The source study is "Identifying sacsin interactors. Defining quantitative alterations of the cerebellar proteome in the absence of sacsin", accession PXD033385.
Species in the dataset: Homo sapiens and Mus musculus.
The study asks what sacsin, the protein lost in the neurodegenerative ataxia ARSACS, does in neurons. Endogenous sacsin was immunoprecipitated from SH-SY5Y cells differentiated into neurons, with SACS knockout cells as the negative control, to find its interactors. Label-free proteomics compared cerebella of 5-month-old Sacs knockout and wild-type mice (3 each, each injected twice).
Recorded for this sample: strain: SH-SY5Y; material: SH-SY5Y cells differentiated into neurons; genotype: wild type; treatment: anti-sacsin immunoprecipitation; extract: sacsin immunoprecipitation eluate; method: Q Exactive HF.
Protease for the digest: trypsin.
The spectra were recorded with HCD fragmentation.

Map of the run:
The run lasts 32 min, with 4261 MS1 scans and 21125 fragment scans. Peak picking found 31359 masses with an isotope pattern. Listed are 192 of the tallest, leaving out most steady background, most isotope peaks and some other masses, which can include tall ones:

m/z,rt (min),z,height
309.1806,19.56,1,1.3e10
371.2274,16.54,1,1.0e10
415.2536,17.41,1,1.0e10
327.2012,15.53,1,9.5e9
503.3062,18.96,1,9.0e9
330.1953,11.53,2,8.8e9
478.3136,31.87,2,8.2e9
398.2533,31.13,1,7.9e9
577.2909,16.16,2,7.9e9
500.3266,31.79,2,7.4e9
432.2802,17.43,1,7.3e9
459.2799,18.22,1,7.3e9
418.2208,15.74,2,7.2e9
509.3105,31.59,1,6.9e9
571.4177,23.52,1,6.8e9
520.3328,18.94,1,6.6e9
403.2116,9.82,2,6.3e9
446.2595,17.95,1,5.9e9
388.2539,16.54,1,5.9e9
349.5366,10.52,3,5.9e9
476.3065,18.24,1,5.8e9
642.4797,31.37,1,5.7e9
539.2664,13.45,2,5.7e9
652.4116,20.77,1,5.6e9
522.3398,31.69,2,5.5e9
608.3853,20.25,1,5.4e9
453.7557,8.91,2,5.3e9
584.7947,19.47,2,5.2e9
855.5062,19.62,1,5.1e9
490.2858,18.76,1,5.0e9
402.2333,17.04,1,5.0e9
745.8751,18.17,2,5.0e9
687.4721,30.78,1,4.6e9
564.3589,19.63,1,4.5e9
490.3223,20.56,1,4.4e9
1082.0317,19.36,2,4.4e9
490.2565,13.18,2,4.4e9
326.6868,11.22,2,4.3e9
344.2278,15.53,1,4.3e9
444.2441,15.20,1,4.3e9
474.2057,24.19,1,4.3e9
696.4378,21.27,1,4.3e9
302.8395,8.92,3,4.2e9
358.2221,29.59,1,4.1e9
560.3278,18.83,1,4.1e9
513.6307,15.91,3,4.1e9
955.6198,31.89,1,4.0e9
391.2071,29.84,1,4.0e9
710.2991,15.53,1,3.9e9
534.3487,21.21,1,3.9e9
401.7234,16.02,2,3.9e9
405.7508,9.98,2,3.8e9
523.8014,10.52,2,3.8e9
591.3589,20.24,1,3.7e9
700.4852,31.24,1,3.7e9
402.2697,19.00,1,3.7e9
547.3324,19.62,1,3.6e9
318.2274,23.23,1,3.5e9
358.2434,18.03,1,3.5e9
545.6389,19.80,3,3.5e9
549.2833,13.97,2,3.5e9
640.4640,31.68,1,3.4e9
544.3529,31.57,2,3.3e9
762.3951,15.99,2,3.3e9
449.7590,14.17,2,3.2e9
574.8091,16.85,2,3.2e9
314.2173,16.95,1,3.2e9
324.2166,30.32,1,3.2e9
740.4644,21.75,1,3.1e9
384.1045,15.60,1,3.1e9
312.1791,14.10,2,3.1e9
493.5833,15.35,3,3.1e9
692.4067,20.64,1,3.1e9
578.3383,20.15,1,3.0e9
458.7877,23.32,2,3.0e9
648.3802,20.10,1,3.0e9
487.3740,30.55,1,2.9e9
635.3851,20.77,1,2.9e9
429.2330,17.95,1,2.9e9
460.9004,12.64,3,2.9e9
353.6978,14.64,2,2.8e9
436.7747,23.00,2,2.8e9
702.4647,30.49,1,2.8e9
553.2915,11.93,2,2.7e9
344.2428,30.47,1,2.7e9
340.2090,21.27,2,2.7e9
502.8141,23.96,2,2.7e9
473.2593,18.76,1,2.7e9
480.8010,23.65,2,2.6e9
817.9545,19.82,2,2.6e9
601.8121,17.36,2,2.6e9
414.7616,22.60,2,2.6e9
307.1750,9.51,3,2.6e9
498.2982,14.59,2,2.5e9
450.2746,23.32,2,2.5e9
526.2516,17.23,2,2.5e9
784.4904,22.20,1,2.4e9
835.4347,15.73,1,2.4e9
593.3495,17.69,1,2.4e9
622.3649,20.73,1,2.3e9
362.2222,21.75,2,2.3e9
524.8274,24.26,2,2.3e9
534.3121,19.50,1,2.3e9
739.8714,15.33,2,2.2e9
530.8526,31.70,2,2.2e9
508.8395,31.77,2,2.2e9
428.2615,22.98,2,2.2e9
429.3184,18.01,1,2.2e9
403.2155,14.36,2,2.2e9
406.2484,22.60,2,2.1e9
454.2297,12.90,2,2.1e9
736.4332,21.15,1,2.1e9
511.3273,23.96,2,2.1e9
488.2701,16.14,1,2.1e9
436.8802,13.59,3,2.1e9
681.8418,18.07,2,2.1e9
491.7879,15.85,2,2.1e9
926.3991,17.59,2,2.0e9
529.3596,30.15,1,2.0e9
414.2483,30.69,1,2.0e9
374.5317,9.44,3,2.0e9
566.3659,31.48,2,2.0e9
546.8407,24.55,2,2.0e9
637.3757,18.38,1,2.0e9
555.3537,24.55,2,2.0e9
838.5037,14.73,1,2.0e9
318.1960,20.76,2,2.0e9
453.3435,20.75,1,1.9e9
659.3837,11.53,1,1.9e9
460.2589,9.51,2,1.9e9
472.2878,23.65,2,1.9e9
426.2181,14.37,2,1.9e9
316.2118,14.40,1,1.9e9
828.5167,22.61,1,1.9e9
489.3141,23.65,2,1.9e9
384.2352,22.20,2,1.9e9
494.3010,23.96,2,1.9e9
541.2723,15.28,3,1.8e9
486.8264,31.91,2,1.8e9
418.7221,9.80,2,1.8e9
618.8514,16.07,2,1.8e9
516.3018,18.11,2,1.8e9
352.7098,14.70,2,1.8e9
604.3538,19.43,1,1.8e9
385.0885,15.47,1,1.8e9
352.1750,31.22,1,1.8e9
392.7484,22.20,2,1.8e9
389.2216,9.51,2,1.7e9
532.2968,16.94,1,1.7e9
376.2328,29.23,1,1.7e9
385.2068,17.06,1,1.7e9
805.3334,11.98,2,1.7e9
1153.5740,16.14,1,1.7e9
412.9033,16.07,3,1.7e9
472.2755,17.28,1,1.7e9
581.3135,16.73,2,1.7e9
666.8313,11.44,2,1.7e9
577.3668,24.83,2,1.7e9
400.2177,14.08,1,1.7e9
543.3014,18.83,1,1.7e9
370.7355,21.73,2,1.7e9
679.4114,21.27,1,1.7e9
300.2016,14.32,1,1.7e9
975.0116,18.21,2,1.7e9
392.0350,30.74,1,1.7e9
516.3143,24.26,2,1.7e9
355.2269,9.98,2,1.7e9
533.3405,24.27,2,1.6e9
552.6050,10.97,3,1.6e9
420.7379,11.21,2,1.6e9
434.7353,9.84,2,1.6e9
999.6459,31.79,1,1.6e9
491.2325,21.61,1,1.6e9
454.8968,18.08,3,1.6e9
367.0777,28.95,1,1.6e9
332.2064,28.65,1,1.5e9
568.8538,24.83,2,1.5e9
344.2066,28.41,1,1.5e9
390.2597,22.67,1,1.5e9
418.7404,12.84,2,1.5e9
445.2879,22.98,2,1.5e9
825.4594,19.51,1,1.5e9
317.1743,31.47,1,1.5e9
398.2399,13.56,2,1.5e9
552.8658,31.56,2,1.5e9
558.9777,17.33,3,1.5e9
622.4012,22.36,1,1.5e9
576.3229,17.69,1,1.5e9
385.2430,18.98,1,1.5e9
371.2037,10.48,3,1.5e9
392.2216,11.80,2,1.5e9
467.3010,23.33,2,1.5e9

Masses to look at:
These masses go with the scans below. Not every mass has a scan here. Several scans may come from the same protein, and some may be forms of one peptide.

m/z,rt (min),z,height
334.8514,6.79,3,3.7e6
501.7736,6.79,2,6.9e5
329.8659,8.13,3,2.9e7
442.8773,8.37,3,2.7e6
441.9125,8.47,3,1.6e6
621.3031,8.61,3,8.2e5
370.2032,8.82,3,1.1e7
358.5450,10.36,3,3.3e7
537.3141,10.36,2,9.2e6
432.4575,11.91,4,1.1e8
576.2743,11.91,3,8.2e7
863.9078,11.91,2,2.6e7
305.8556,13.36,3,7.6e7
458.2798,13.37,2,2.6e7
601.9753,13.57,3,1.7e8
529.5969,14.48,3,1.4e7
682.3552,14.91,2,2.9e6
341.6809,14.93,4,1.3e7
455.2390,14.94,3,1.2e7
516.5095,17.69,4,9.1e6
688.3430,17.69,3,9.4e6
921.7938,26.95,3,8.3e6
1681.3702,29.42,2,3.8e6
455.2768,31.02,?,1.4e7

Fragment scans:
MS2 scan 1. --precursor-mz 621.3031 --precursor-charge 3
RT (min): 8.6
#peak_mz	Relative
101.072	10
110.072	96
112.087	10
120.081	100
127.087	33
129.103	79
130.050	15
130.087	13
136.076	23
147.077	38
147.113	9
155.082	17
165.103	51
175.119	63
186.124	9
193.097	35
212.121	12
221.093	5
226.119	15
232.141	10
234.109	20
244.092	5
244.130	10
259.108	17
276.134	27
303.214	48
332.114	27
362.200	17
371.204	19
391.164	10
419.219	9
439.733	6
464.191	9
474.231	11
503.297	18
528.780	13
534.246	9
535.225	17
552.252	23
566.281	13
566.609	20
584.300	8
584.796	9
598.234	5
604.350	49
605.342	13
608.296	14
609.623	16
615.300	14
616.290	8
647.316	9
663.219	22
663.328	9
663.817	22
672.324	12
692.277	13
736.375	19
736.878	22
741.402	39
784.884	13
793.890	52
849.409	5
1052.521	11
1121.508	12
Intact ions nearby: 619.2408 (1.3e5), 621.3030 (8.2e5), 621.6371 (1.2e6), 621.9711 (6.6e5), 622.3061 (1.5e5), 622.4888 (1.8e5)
Best candidate: FQDKQYSSHHTAEKR
Chance of being right: 0.99
Source protein: Secretogranin-1 (CHGB, P05060)
Explained peaks:
mz,ion
120.081,F immonium
110.072,H immonium
175.119,y1
793.890,y13^2
604.350,y5
303.214,y2
741.402,y6
276.134,b2
552.252,b9-H2O^2
136.076,Y immonium
663.817,y11-NH3^2
736.878,y12^2 isotope
736.375,y12^2
371.204,y6^2
503.297,y4
362.200,y6-H2O^2
259.108,b2-NH3
608.296,y10^2
615.300,parent-H2O^3
784.884,y13-H2O^2
1121.508,b9
672.324,y11^2
1052.521,y9
391.164,b3
101.072,Q immonium
244.130,internal-DK
112.087,R-NH3 immonium
663.328,y11-H2O^2
647.316,b5
439.733,y7^2
244.092,internal-QD
849.409,y14-NH3^2

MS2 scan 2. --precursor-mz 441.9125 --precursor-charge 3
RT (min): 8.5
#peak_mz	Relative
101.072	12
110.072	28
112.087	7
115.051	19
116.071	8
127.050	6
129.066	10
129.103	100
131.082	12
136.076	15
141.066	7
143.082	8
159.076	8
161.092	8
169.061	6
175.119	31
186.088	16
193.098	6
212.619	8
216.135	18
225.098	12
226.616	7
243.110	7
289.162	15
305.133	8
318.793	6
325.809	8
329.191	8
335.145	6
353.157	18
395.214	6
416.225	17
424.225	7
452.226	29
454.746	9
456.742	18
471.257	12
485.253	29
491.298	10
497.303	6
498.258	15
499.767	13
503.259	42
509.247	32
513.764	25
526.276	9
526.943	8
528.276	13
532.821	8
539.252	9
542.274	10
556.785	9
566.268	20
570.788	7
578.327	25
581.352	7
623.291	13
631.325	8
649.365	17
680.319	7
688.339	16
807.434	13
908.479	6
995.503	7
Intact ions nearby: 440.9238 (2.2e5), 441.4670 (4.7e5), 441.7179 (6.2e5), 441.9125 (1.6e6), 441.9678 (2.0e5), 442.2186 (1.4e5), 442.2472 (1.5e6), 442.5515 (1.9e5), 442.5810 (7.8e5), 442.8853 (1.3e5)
Best candidate: SKISTGTASSTKR
Chance of being right: 0.99
Source protein: Cytospin-A (SPECC1L, Q69YQ0)
Explained peaks:
mz,ion
175.119,y1
452.226,b10-NH3^2
578.327,y5
216.135,b2
649.365,y6
498.258,y10^2
807.434,y8
491.298,y4
454.746,y9^2
112.087,R-NH3 immonium
995.503,y10
395.214,y8-H2O^2
908.479,y9

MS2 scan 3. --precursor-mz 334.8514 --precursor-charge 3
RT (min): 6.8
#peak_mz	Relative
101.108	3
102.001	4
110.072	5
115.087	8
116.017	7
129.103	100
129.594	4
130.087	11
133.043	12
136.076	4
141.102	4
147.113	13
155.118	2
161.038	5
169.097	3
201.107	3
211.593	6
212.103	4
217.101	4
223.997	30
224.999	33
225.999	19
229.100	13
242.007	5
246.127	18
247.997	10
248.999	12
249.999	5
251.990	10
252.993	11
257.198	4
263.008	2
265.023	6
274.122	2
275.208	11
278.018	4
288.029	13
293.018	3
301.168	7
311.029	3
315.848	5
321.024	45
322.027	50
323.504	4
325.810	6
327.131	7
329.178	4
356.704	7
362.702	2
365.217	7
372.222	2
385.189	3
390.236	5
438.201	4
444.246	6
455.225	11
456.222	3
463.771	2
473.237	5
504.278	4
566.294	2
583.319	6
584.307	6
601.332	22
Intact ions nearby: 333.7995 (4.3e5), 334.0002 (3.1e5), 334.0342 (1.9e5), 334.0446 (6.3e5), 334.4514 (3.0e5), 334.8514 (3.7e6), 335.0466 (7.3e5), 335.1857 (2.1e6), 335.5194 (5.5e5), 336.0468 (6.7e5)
Best candidate: C[+57.0215]IKPNDKK
Chance of being right: 0.99
Source protein: Unconventional myosin-Ib (MYO1B, O43795) (or a close relative)
Explained peaks:
mz,ion
129.103,y1-H2O
601.332,y5
246.127,a2
147.113,y1
133.043,a1
130.087,y1-NH3
455.225,internal-KPND
275.208,y2
327.131,internal-PND
356.704,y6-NH3^2
365.217,y6^2
301.168,y5^2
584.307,y5-NH3
583.319,y5-H2O
390.236,y3
504.278,y4
329.178,parent-NH3^3
129.594,y2-NH3^2
257.198,y2-H2O
101.108,K immonium
385.189,b3-NH3
274.122,b2
372.222,y3-H2O

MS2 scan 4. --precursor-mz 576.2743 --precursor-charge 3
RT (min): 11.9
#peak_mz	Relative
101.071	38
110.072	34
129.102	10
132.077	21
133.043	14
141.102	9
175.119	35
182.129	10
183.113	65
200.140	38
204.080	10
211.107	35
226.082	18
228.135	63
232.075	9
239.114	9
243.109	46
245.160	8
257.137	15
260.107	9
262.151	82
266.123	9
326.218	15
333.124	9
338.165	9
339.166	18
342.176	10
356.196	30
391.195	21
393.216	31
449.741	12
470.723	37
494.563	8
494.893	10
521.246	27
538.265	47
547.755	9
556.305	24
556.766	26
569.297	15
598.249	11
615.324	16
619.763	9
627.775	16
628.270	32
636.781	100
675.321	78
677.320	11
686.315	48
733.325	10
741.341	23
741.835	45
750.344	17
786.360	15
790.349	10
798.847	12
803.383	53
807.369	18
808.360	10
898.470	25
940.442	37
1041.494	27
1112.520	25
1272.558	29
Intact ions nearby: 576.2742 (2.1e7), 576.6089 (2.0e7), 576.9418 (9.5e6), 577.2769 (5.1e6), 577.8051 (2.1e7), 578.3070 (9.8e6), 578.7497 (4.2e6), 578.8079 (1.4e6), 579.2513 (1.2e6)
Best candidate: LNQVC[+57.0215]ATHQHFESR
Chance of being right: 0.99
Source protein: Unconventional myosin-Ib (MYO1B, O43795)
Explained peaks:
mz,ion
636.781,y10^2
262.151,y2
675.321,y5
228.135,b2
803.383,y6
686.315,y11^2
538.265,y4
243.109,internal-NQ
741.835,y12-NH3^2
200.140,a2
101.071,Q immonium
940.442,y7
470.723,y7^2
175.119,y1
211.107,b2-NH3
110.072,H immonium
628.270,y10-NH3^2
356.196,b3
1272.558,y10
521.246,y8^2
1041.494,y8
556.766,y9^2
1112.520,y9
741.341,y12-H2O^2
391.195,y3
807.369,y13^2
339.166,b3-NH3
750.344,y12^2
627.775,y10-H2O^2
786.360,y6-NH3
133.043,C(cam) immonium
798.847,y13-NH3^2
342.176,internal-NQV
204.080,internal-C[+57.0215]A-CO
232.075,internal-C[+57.0215]A
338.165,y5^2
260.107,internal-VC[+57.0215]
239.114,internal-TH
266.123,internal-HQ
333.124,internal-C[+57.0215]AT
547.755,y9-H2O^2

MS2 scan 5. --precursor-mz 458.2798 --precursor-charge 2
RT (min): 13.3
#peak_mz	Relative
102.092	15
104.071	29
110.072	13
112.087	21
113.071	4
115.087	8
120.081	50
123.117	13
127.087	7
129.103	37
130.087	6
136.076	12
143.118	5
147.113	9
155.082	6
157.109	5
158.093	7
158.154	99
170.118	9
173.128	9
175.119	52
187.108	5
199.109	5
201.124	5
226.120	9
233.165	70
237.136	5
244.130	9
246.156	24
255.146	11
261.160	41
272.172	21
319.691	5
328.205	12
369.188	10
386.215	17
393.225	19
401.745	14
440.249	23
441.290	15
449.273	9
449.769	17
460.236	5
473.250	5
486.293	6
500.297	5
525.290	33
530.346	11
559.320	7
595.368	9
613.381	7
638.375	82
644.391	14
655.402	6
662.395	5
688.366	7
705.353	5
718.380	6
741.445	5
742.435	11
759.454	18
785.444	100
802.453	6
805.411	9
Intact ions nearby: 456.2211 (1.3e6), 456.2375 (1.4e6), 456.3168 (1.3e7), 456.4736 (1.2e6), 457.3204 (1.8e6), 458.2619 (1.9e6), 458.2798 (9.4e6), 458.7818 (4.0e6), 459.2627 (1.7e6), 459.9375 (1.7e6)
Best candidate: IFIRNPR
Chance of being right: 0.99
Source protein: Unconventional myosin-Ib (MYO1B, O43795)
Explained peaks:
mz,ion
785.444,y6-NH3
638.375,y5-NH3
233.165,a2
175.119,y1
120.081,F immonium
261.160,b2
525.290,y4-NH3
272.172,y2
112.087,R-NH3 immonium
393.225,y6-NH3^2
449.769,parent-NH3^2
386.215,y3
644.391,b5
328.205,y5^2
255.146,y2-NH3
530.346,b4
369.188,y3-NH3
449.273,parent-H2O^2
158.093,y1-NH3
655.402,y5
319.691,y5-NH3^2
157.109,y1-H2O
741.445,b6

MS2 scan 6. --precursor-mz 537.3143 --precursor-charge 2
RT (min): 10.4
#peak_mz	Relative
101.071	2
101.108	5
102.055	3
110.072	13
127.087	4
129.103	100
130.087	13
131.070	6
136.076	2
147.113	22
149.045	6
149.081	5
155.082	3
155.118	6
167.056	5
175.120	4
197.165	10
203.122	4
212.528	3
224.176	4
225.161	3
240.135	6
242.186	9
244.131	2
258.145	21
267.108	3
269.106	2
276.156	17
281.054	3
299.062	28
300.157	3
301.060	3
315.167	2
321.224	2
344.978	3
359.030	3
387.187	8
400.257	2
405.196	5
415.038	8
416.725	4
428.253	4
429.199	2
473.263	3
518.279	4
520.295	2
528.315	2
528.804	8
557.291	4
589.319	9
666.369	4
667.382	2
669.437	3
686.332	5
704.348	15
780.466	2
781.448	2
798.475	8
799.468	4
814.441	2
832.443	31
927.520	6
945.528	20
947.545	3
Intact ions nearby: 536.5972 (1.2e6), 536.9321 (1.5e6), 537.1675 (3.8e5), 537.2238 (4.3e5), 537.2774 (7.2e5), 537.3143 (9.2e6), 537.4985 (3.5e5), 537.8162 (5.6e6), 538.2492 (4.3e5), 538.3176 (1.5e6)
Best candidate: KLKDAIEEK
Chance of being right: 0.99
Source protein: Unconventional myosin-Ib (MYO1B, O43795)
Explained peaks:
mz,ion
129.103,y1-H2O
832.443,y7
147.113,y1
258.145,y2-H2O
945.528,y8
276.156,y2
704.348,y6
130.087,y1-NH3
242.186,b2
589.319,y5
798.475,b7
387.187,y3-H2O
528.804,parent-NH3^2
927.520,b8
686.332,y6-H2O
101.108,a1
405.196,y3
416.725,y7^2
518.279,y4
224.176,b2-H2O
428.253,internal-LKDA
669.437,b6
300.157,internal-DAI
102.055,E immonium
473.263,y8^2
225.161,b2-NH3
244.131,internal-KD
780.466,b7-H2O
528.315,parent-H2O^2
315.167,internal-KDA
429.199,internal-DAIE
781.448,b7-NH3

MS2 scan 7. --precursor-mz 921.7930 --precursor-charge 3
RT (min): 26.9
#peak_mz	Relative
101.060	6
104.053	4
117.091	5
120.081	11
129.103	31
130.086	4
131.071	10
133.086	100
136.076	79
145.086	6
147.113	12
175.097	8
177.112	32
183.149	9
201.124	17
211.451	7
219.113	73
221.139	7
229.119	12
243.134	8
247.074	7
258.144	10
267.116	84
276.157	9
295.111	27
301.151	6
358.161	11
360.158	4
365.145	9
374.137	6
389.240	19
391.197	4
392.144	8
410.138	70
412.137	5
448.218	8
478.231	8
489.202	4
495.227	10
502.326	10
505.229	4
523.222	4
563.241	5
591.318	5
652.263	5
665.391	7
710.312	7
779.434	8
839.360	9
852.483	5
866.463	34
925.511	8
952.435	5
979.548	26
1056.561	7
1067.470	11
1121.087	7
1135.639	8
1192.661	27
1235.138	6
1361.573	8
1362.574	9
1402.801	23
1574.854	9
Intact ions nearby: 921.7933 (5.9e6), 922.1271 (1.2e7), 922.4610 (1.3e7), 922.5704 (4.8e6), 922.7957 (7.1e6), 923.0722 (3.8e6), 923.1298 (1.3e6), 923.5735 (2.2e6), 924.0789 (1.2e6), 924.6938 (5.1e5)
Best candidate: YMDIEFDFKGDPLGGVISNYLLEK
Chance of being right: 0.99
Source protein: Unconventional myosin-Ib (MYO1B, O43795)
Explained peaks:
mz,ion
267.116,a2
136.076,Y immonium
410.138,b3
866.463,y7
129.103,y1-H2O
1192.661,y11
295.111,b2
979.548,y8
1402.801,y13
389.240,y3
201.124,internal-IS
229.119,internal-DI
147.113,y1
120.081,F immonium
358.161,internal-DIE
258.144,y2-H2O
495.227,a4
502.326,y4
276.157,y2
1362.574,b11 isotope
365.145,internal-SNY
1574.854,y15
779.434,y6
478.231,internal-ISNY
243.134,internal-IE
392.144,internal-EFD
1135.639,y10
1361.573,b11
925.511,y17^2
448.218,internal-DFKG
1121.087,y20^2
665.391,y5
247.074,internal-MD
1056.561,y19^2
374.137,internal-EFD-H2O
301.151,internal-KGD
1235.138,y22^2
652.263,b5
489.202,internal-MDIE
104.053,M immonium
130.086,y1-NH3
360.158,internal-MDI
505.229,internal-DIEF
391.197,internal-DFK
523.222,b4

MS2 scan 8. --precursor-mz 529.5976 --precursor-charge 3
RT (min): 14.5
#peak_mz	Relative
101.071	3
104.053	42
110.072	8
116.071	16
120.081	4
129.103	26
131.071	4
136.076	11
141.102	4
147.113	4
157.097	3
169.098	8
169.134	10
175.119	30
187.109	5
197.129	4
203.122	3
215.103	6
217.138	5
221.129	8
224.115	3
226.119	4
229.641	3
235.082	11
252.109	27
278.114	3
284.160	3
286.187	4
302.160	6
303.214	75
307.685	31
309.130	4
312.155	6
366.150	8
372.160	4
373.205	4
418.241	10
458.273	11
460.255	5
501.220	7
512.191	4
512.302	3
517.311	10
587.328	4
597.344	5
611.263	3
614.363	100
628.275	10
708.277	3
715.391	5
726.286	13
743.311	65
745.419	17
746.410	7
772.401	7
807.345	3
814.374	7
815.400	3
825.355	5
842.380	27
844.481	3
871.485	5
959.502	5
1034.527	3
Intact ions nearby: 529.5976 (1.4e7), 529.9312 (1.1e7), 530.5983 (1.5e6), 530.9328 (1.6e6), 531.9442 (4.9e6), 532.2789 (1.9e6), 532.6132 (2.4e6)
Best candidate: NHGGYVDVMPVDKR
Chance of being right: 0.99
Source protein: Cysteine-rich secretory protein LCCL domain-containing 1 (CRISPLD1, Q9H336)
Explained peaks:
mz,ion
614.363,y5
303.214,y2
743.311,b7
104.053,M immonium
307.685,y5^2
175.119,y1
842.380,b8
252.109,b2
726.286,b7-NH3
235.082,b2-NH3
136.076,Y immonium
418.241,y3
169.134,internal-PV-CO
517.311,y4
366.150,b4
110.072,H immonium
312.155,internal-PVD
215.103,internal-VD
825.355,b8-NH3
959.502,y8
187.109,internal-VD-CO
309.130,b3
373.205,y6^2
512.191,b5-NH3
197.129,internal-PV
372.160,b7^2
286.187,y2-NH3
278.114,internal-GGY
224.115,a2
611.263,b6-NH3

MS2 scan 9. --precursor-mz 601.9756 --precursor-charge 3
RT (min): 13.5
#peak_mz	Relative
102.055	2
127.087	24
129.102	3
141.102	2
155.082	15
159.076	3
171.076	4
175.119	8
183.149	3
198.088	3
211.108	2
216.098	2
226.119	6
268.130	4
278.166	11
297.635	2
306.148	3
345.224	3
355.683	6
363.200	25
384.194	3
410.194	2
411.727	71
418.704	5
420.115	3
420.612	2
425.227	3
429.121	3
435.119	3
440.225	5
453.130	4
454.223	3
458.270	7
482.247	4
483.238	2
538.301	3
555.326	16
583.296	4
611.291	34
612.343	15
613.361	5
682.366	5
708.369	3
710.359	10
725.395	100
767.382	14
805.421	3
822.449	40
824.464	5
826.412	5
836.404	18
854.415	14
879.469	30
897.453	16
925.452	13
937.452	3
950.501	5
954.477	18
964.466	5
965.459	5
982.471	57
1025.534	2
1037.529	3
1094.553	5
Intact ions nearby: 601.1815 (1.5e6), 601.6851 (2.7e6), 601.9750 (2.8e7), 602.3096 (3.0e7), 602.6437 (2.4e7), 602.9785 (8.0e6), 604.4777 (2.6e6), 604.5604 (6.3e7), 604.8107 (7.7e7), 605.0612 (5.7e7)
Best candidate: no peptide assigned

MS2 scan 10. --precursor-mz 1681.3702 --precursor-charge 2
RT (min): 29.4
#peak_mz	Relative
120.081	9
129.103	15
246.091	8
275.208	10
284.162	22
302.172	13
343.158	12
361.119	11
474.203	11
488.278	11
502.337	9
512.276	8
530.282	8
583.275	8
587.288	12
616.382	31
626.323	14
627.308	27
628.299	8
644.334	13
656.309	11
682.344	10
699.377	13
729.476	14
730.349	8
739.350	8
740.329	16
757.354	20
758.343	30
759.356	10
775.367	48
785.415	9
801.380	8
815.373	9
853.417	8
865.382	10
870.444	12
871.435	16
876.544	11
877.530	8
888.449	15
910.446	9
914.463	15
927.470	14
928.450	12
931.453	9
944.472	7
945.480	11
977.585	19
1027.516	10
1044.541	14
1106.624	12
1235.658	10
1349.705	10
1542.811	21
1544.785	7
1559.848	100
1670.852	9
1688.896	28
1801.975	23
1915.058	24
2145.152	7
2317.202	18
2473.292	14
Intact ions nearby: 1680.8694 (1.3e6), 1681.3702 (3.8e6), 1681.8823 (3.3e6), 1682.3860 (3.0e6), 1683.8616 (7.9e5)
Best candidate: TSLLDNMIGVGDMVLLEPLNEETFINNLKK at M+1
Chance of being right: 0.99
Source protein: Unconventional myosin-Ib (MYO1B, O43795)
Explained peaks:
mz,ion
1559.848,y13
775.367,b7
616.382,y5
758.343,b7-NH3
1688.896,y14
627.308,b6-NH3
1915.058,y16
1801.975,y15
284.162,b3-H2O
1542.811,y13-NH3
757.354,b7-H2O
977.585,y8
2317.202,y20
871.435,b8-NH3
888.449,b8
129.103,y1-H2O
729.476,y6
927.470,b9-H2O
1044.541,b10
626.323,b6-H2O
2473.292,y22
644.334,b6
302.172,b3
870.444,b8-H2O
928.450,b9-NH3
1106.624,y9
474.203,internal-LDNM
876.544,y7
945.480,b9
361.119,internal-DNM
275.208,y2
1027.516,b10-NH3
1349.705,y11
1235.658,y10
120.081,F immonium
502.337,y4
1670.852,y14-H2O
512.276,b5-H2O
530.282,b5
246.091,internal-NM
583.275,internal-PLNEE
2145.152,y18

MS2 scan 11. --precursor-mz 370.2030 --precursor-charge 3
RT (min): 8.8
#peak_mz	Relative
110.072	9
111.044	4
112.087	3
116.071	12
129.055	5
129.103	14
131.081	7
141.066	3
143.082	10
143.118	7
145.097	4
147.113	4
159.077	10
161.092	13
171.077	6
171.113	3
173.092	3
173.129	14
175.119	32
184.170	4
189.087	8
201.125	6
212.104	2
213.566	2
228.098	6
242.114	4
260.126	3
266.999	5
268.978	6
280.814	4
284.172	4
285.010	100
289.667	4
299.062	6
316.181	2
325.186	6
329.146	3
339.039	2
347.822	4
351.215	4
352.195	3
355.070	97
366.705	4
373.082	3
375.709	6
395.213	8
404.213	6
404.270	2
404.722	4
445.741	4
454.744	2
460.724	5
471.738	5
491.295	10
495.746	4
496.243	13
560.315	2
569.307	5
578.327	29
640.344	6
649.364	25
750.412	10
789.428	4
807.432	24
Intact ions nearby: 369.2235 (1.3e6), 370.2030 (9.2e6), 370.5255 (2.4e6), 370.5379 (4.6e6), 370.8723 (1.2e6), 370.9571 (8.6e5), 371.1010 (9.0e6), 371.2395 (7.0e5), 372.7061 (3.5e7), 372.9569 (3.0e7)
Against scan 2, the neutral mass is about 215.13 Da lighter. Recurring here: scan 2's y1, y4, y5, y6, y8 and y9^2.
Best candidate: ISTGTASSTKR
Chance of being right: 0.99
Source protein: Cytospin-A (SPECC1L, Q69YQ0)
Explained peaks:
mz,ion
175.119,y1
578.327,y5
649.364,y6
807.432,y8
173.129,a2
491.295,y4
750.412,y7
395.213,y8-H2O^2
325.186,y6^2
404.213,internal-SSTK
375.709,y7^2
201.125,b2
242.114,internal-TGT-H2O
789.428,y8-H2O
445.741,y9-H2O^2
289.667,y5^2
366.705,y7-H2O^2
260.126,internal-TGT
112.087,R-NH3 immonium
454.744,y9^2
560.315,y5-H2O
316.181,y6-H2O^2

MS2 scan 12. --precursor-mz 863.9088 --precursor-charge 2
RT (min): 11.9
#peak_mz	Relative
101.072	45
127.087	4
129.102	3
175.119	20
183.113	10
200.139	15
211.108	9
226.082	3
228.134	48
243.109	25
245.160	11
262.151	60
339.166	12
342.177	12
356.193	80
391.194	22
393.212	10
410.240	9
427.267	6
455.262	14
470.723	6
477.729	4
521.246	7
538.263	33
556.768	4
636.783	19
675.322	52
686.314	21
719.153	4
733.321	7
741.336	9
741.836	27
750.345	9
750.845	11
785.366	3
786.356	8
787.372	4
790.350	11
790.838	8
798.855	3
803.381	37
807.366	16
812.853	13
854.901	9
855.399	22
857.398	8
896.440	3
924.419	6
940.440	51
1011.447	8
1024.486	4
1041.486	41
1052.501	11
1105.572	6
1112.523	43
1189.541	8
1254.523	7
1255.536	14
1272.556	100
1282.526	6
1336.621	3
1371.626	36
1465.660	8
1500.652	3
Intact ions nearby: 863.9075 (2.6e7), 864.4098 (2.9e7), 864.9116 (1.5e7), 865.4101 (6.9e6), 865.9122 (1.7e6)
Same neutral mass as scan 4, in a different charge state and at about the same time. Recurring here: scan 4's y8^2, y9, y9^2, y10, y10^2, y11^2, y12^2 and y13^2.
Best candidate: LNQVC[+57.0215]ATHQHFESR
Chance of being right: 0.99
Source protein: Unconventional myosin-Ib (MYO1B, O43795)
Explained peaks:
mz,ion
1272.556,y10
356.193,b3
262.151,y2
675.322,y5
940.440,y7
228.134,b2
101.072,Q immonium
1112.523,y9
1041.486,y8
803.381,y6
1371.626,y11
538.263,y4
741.836,y12-NH3^2
243.109,internal-NQ
855.399,parent-NH3^2
391.194,y3
686.314,y11^2
175.119,y1
636.783,y10^2
807.366,y13^2
200.139,a2
455.262,b4
1255.536,y10-NH3
339.166,b3-NH3
342.177,internal-NQV
1052.501,b9
750.845,y12^2 isotope
211.108,b2-NH3
741.336,y12-H2O^2
750.345,y12^2
854.901,parent-H2O^2
1189.541,b10
1465.660,b12
786.356,y6-NH3
521.246,y8^2
470.723,y7^2
427.267,a4
556.768,y9^2
787.372,b7
785.366,y6-H2O
1336.621,b11
798.855,y13-NH3^2

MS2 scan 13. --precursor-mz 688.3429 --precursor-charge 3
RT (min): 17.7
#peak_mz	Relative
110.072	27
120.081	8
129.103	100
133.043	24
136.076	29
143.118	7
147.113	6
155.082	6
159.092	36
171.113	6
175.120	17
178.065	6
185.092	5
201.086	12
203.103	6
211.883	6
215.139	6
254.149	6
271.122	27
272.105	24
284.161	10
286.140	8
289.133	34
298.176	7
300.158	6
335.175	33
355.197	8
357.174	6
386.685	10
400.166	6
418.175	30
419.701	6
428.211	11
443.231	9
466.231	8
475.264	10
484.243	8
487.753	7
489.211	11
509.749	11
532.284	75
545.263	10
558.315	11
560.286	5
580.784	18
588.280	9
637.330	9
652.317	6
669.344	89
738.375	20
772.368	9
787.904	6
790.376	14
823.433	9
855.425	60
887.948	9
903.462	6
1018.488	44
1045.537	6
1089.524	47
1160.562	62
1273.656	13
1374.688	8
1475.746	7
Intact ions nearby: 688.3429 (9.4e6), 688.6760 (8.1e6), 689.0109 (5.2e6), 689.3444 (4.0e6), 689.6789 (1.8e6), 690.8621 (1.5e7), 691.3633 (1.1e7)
Best candidate: C[+57.0215]KEAVTTIAAYWHGTQAR
Chance of being right: 0.99
Source protein: Unconventional myosin-Ib (MYO1B, O43795)
Explained peaks:
mz,ion
669.344,y6
532.284,y5
1160.562,y10
855.425,y7
1089.524,y9
1018.488,y8
159.092,W immonium
289.133,b2
335.175,y6^2
418.175,b3
136.076,Y immonium
271.122,b2-H2O
110.072,H immonium
272.105,b2-NH3
133.043,a1
738.375,y13^2
580.784,y10^2
175.120,y1
790.376,b7
1273.656,y11
201.086,internal-EA
489.211,b4
428.211,y7^2
509.749,y8^2
475.264,y4
545.263,y9^2
386.685,b7-H2O^2
588.280,b5
887.948,y16^2
823.433,y15^2
637.330,y11^2
443.231,b8-H2O^2
772.368,b7-H2O
1374.688,y12
1475.746,y13
143.118,internal-AV-CO
487.753,b9^2
1045.537,b10
903.462,b8
419.701,y7-NH3^2
215.139,internal-TI
652.317,y6-NH3
787.904,y14^2
400.166,b3-H2O
171.113,internal-AV
300.158,internal-EAV
203.103,internal-TT
185.092,internal-TT-H2O
560.286,a5

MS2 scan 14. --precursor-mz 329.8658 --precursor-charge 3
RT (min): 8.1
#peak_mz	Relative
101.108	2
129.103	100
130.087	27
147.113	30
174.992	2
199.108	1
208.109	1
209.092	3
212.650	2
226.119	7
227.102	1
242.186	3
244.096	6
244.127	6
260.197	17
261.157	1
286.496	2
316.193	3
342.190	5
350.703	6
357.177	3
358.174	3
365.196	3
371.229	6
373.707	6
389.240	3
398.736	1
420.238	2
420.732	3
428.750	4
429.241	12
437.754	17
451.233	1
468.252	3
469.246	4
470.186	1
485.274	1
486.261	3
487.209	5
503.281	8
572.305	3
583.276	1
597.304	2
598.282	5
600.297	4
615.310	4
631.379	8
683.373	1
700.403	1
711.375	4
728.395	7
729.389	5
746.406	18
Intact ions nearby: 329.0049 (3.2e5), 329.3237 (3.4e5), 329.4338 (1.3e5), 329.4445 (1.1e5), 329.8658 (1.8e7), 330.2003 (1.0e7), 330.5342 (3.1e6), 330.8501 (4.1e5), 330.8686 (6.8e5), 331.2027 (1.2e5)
Best candidate: IKDKNELK
Chance of being right: 0.99
Source protein: Unconventional myosin-Ib (MYO1B, O43795)
Explained peaks:
mz,ion
129.103,y1-H2O
147.113,y1
130.087,y1-NH3
746.406,y6
437.754,y7^2
260.197,y2
429.241,y7-NH3^2
503.281,y4
631.379,y5
728.395,b6
244.127,internal-KD
373.707,y6^2
371.229,y3-H2O
428.750,y7-H2O^2
711.375,b6-NH3
357.177,internal-NEL
389.240,y3
242.186,b2
316.193,y5^2
365.196,y6-NH3^2
358.174,internal-DKN
486.261,y4-NH3
101.108,K immonium
485.274,y4-H2O
700.403,a6

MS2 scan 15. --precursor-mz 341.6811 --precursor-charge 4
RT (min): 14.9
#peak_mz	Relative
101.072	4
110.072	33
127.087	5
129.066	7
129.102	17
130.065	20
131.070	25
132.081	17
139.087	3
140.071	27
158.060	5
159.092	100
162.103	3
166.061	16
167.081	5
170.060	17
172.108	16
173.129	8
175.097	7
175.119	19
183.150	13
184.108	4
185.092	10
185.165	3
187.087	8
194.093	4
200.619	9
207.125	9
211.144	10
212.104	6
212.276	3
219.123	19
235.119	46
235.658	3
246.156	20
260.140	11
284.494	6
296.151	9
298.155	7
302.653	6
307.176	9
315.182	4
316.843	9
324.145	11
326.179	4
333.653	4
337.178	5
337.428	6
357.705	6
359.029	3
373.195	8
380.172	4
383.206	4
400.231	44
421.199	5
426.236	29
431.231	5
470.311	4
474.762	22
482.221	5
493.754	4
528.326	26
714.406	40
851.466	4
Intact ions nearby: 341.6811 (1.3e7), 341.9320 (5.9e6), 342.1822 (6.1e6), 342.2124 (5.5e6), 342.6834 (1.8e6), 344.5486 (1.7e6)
Best candidate: QTWPHWKGPAR
Chance of being right: 0.99
Source protein: Unconventional myosin-Ib (MYO1B, O43795)
Explained peaks:
mz,ion
159.092,W immonium
235.119,internal-PH
400.231,y4
714.406,y6
110.072,H immonium
426.236,y7^2
528.326,y5
474.762,y8^2
246.156,y2
175.119,y1
172.108,y3^2
324.145,internal-HW
316.843,y8^3
200.619,y4^2
207.125,internal-PH-CO
296.151,internal-HW-CO
357.705,y6^2
337.428,parent-NH3^4
212.104,b2-H2O
284.494,y7^3
421.199,internal-WPH
337.178,parent-H2O^4
383.206,y4-NH3
851.466,y7
315.182,internal-WK
326.179,y3-NH3
101.072,a1

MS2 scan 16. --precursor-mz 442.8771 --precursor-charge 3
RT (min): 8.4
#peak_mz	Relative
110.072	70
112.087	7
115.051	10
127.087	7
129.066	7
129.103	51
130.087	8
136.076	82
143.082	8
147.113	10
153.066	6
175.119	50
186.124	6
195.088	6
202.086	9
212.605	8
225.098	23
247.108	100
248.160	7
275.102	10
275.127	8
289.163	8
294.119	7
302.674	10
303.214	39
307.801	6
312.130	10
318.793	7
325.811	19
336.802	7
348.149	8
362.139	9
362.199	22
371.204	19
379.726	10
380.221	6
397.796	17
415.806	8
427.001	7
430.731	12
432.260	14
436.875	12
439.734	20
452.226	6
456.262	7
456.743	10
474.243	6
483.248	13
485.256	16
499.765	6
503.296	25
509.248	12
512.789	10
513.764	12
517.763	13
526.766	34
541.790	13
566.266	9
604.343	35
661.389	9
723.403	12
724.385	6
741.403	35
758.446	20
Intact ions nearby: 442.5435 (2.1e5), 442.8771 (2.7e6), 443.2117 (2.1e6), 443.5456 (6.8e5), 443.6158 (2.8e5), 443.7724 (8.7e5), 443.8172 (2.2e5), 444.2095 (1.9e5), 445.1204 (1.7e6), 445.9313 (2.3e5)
Compared with scan 1, the neutral mass is about 535.28 Da lighter. Shared peaks include scan 1's y1, y2, y4, y5, y6, y6^2 and y7^2.
Best candidate: [-17.0265]-QYSSHHTAEKR
Chance of being right: 0.99
Source protein: Secretogranin-1 (CHGB, P05060)
Explained peaks:
mz,ion
247.108,a2
136.076,Y immonium
110.072,H immonium
175.119,y1
303.214,y2
741.403,y6
604.343,y5
526.766,y9^2
503.296,y4
225.098,internal-SH
362.199,y6-H2O^2
439.734,y7^2
371.204,y6^2
432.260,y3
517.763,y9-H2O^2
483.248,y8^2
436.875,parent-H2O^3
430.731,y7-H2O^2
275.102,b2
302.674,y5^2
312.130,internal-SSH
362.139,b3
275.127,internal-HH
294.119,internal-SSH-H2O
112.087,R-NH3 immonium
474.243,y8-H2O^2

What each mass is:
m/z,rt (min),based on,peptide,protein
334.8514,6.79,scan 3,C[+57.0215]IKPNDKK,MYO1B (or a close relative)
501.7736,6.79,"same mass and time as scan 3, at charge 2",C[+57.0215]IKPNDKK,MYO1B (or a close relative)
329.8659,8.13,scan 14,IKDKNELK,MYO1B
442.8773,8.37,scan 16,[-17.0265]-QYSSHHTAEKR,CHGB
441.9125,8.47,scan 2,SKISTGTASSTKR,SPECC1L
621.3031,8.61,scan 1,FQDKQYSSHHTAEKR,CHGB
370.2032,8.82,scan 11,ISTGTASSTKR,SPECC1L
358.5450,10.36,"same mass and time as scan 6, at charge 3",KLKDAIEEK,MYO1B
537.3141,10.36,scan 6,KLKDAIEEK,MYO1B
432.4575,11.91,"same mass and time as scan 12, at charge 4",LNQVC[+57.0215]ATHQHFESR,MYO1B
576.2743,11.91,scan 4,LNQVC[+57.0215]ATHQHFESR,MYO1B
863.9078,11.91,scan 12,LNQVC[+57.0215]ATHQHFESR,MYO1B
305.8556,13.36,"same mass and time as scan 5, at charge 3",IFIRNPR,MYO1B
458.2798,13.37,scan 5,IFIRNPR,MYO1B
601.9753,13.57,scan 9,no label,-
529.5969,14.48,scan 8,NHGGYVDVMPVDKR,CRISPLD1
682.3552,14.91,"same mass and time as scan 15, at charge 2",QTWPHWKGPAR,MYO1B
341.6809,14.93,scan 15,QTWPHWKGPAR,MYO1B
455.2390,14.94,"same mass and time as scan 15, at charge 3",QTWPHWKGPAR,MYO1B
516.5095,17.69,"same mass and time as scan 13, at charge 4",C[+57.0215]KEAVTTIAAYWHGTQAR,MYO1B
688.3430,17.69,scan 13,C[+57.0215]KEAVTTIAAYWHGTQAR,MYO1B
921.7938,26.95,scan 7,YMDIEFDFKGDPLGGVISNYLLEK,MYO1B
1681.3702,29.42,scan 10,TSLLDNMIGVGDMVLLEPLNEETFINNLKK at M+1,MYO1B
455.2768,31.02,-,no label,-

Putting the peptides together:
- Scans 1 and 16: 2 peptides of Secretogranin-1 (CHGB, P05060). These scans cover residues 501-515 of its 677 residues.
- Scans 2 and 11: 2 peptides of Cytospin-A (SPECC1L, Q69YQ0). These scans cover residues 98-110 of its 1117 residues.
- Scans 3, 4, 5, 6, 7, 10, 12, 13, 14 and 15: 9 peptides of Unconventional myosin-Ib (MYO1B, O43795). These scans cover residues 8-37, 169-192, 300-307, 479-492, 595-602, 651-661, 685-691, 779-796 and 978-986 of its 1136 residues. 1 of the peptides could also come from a close relative.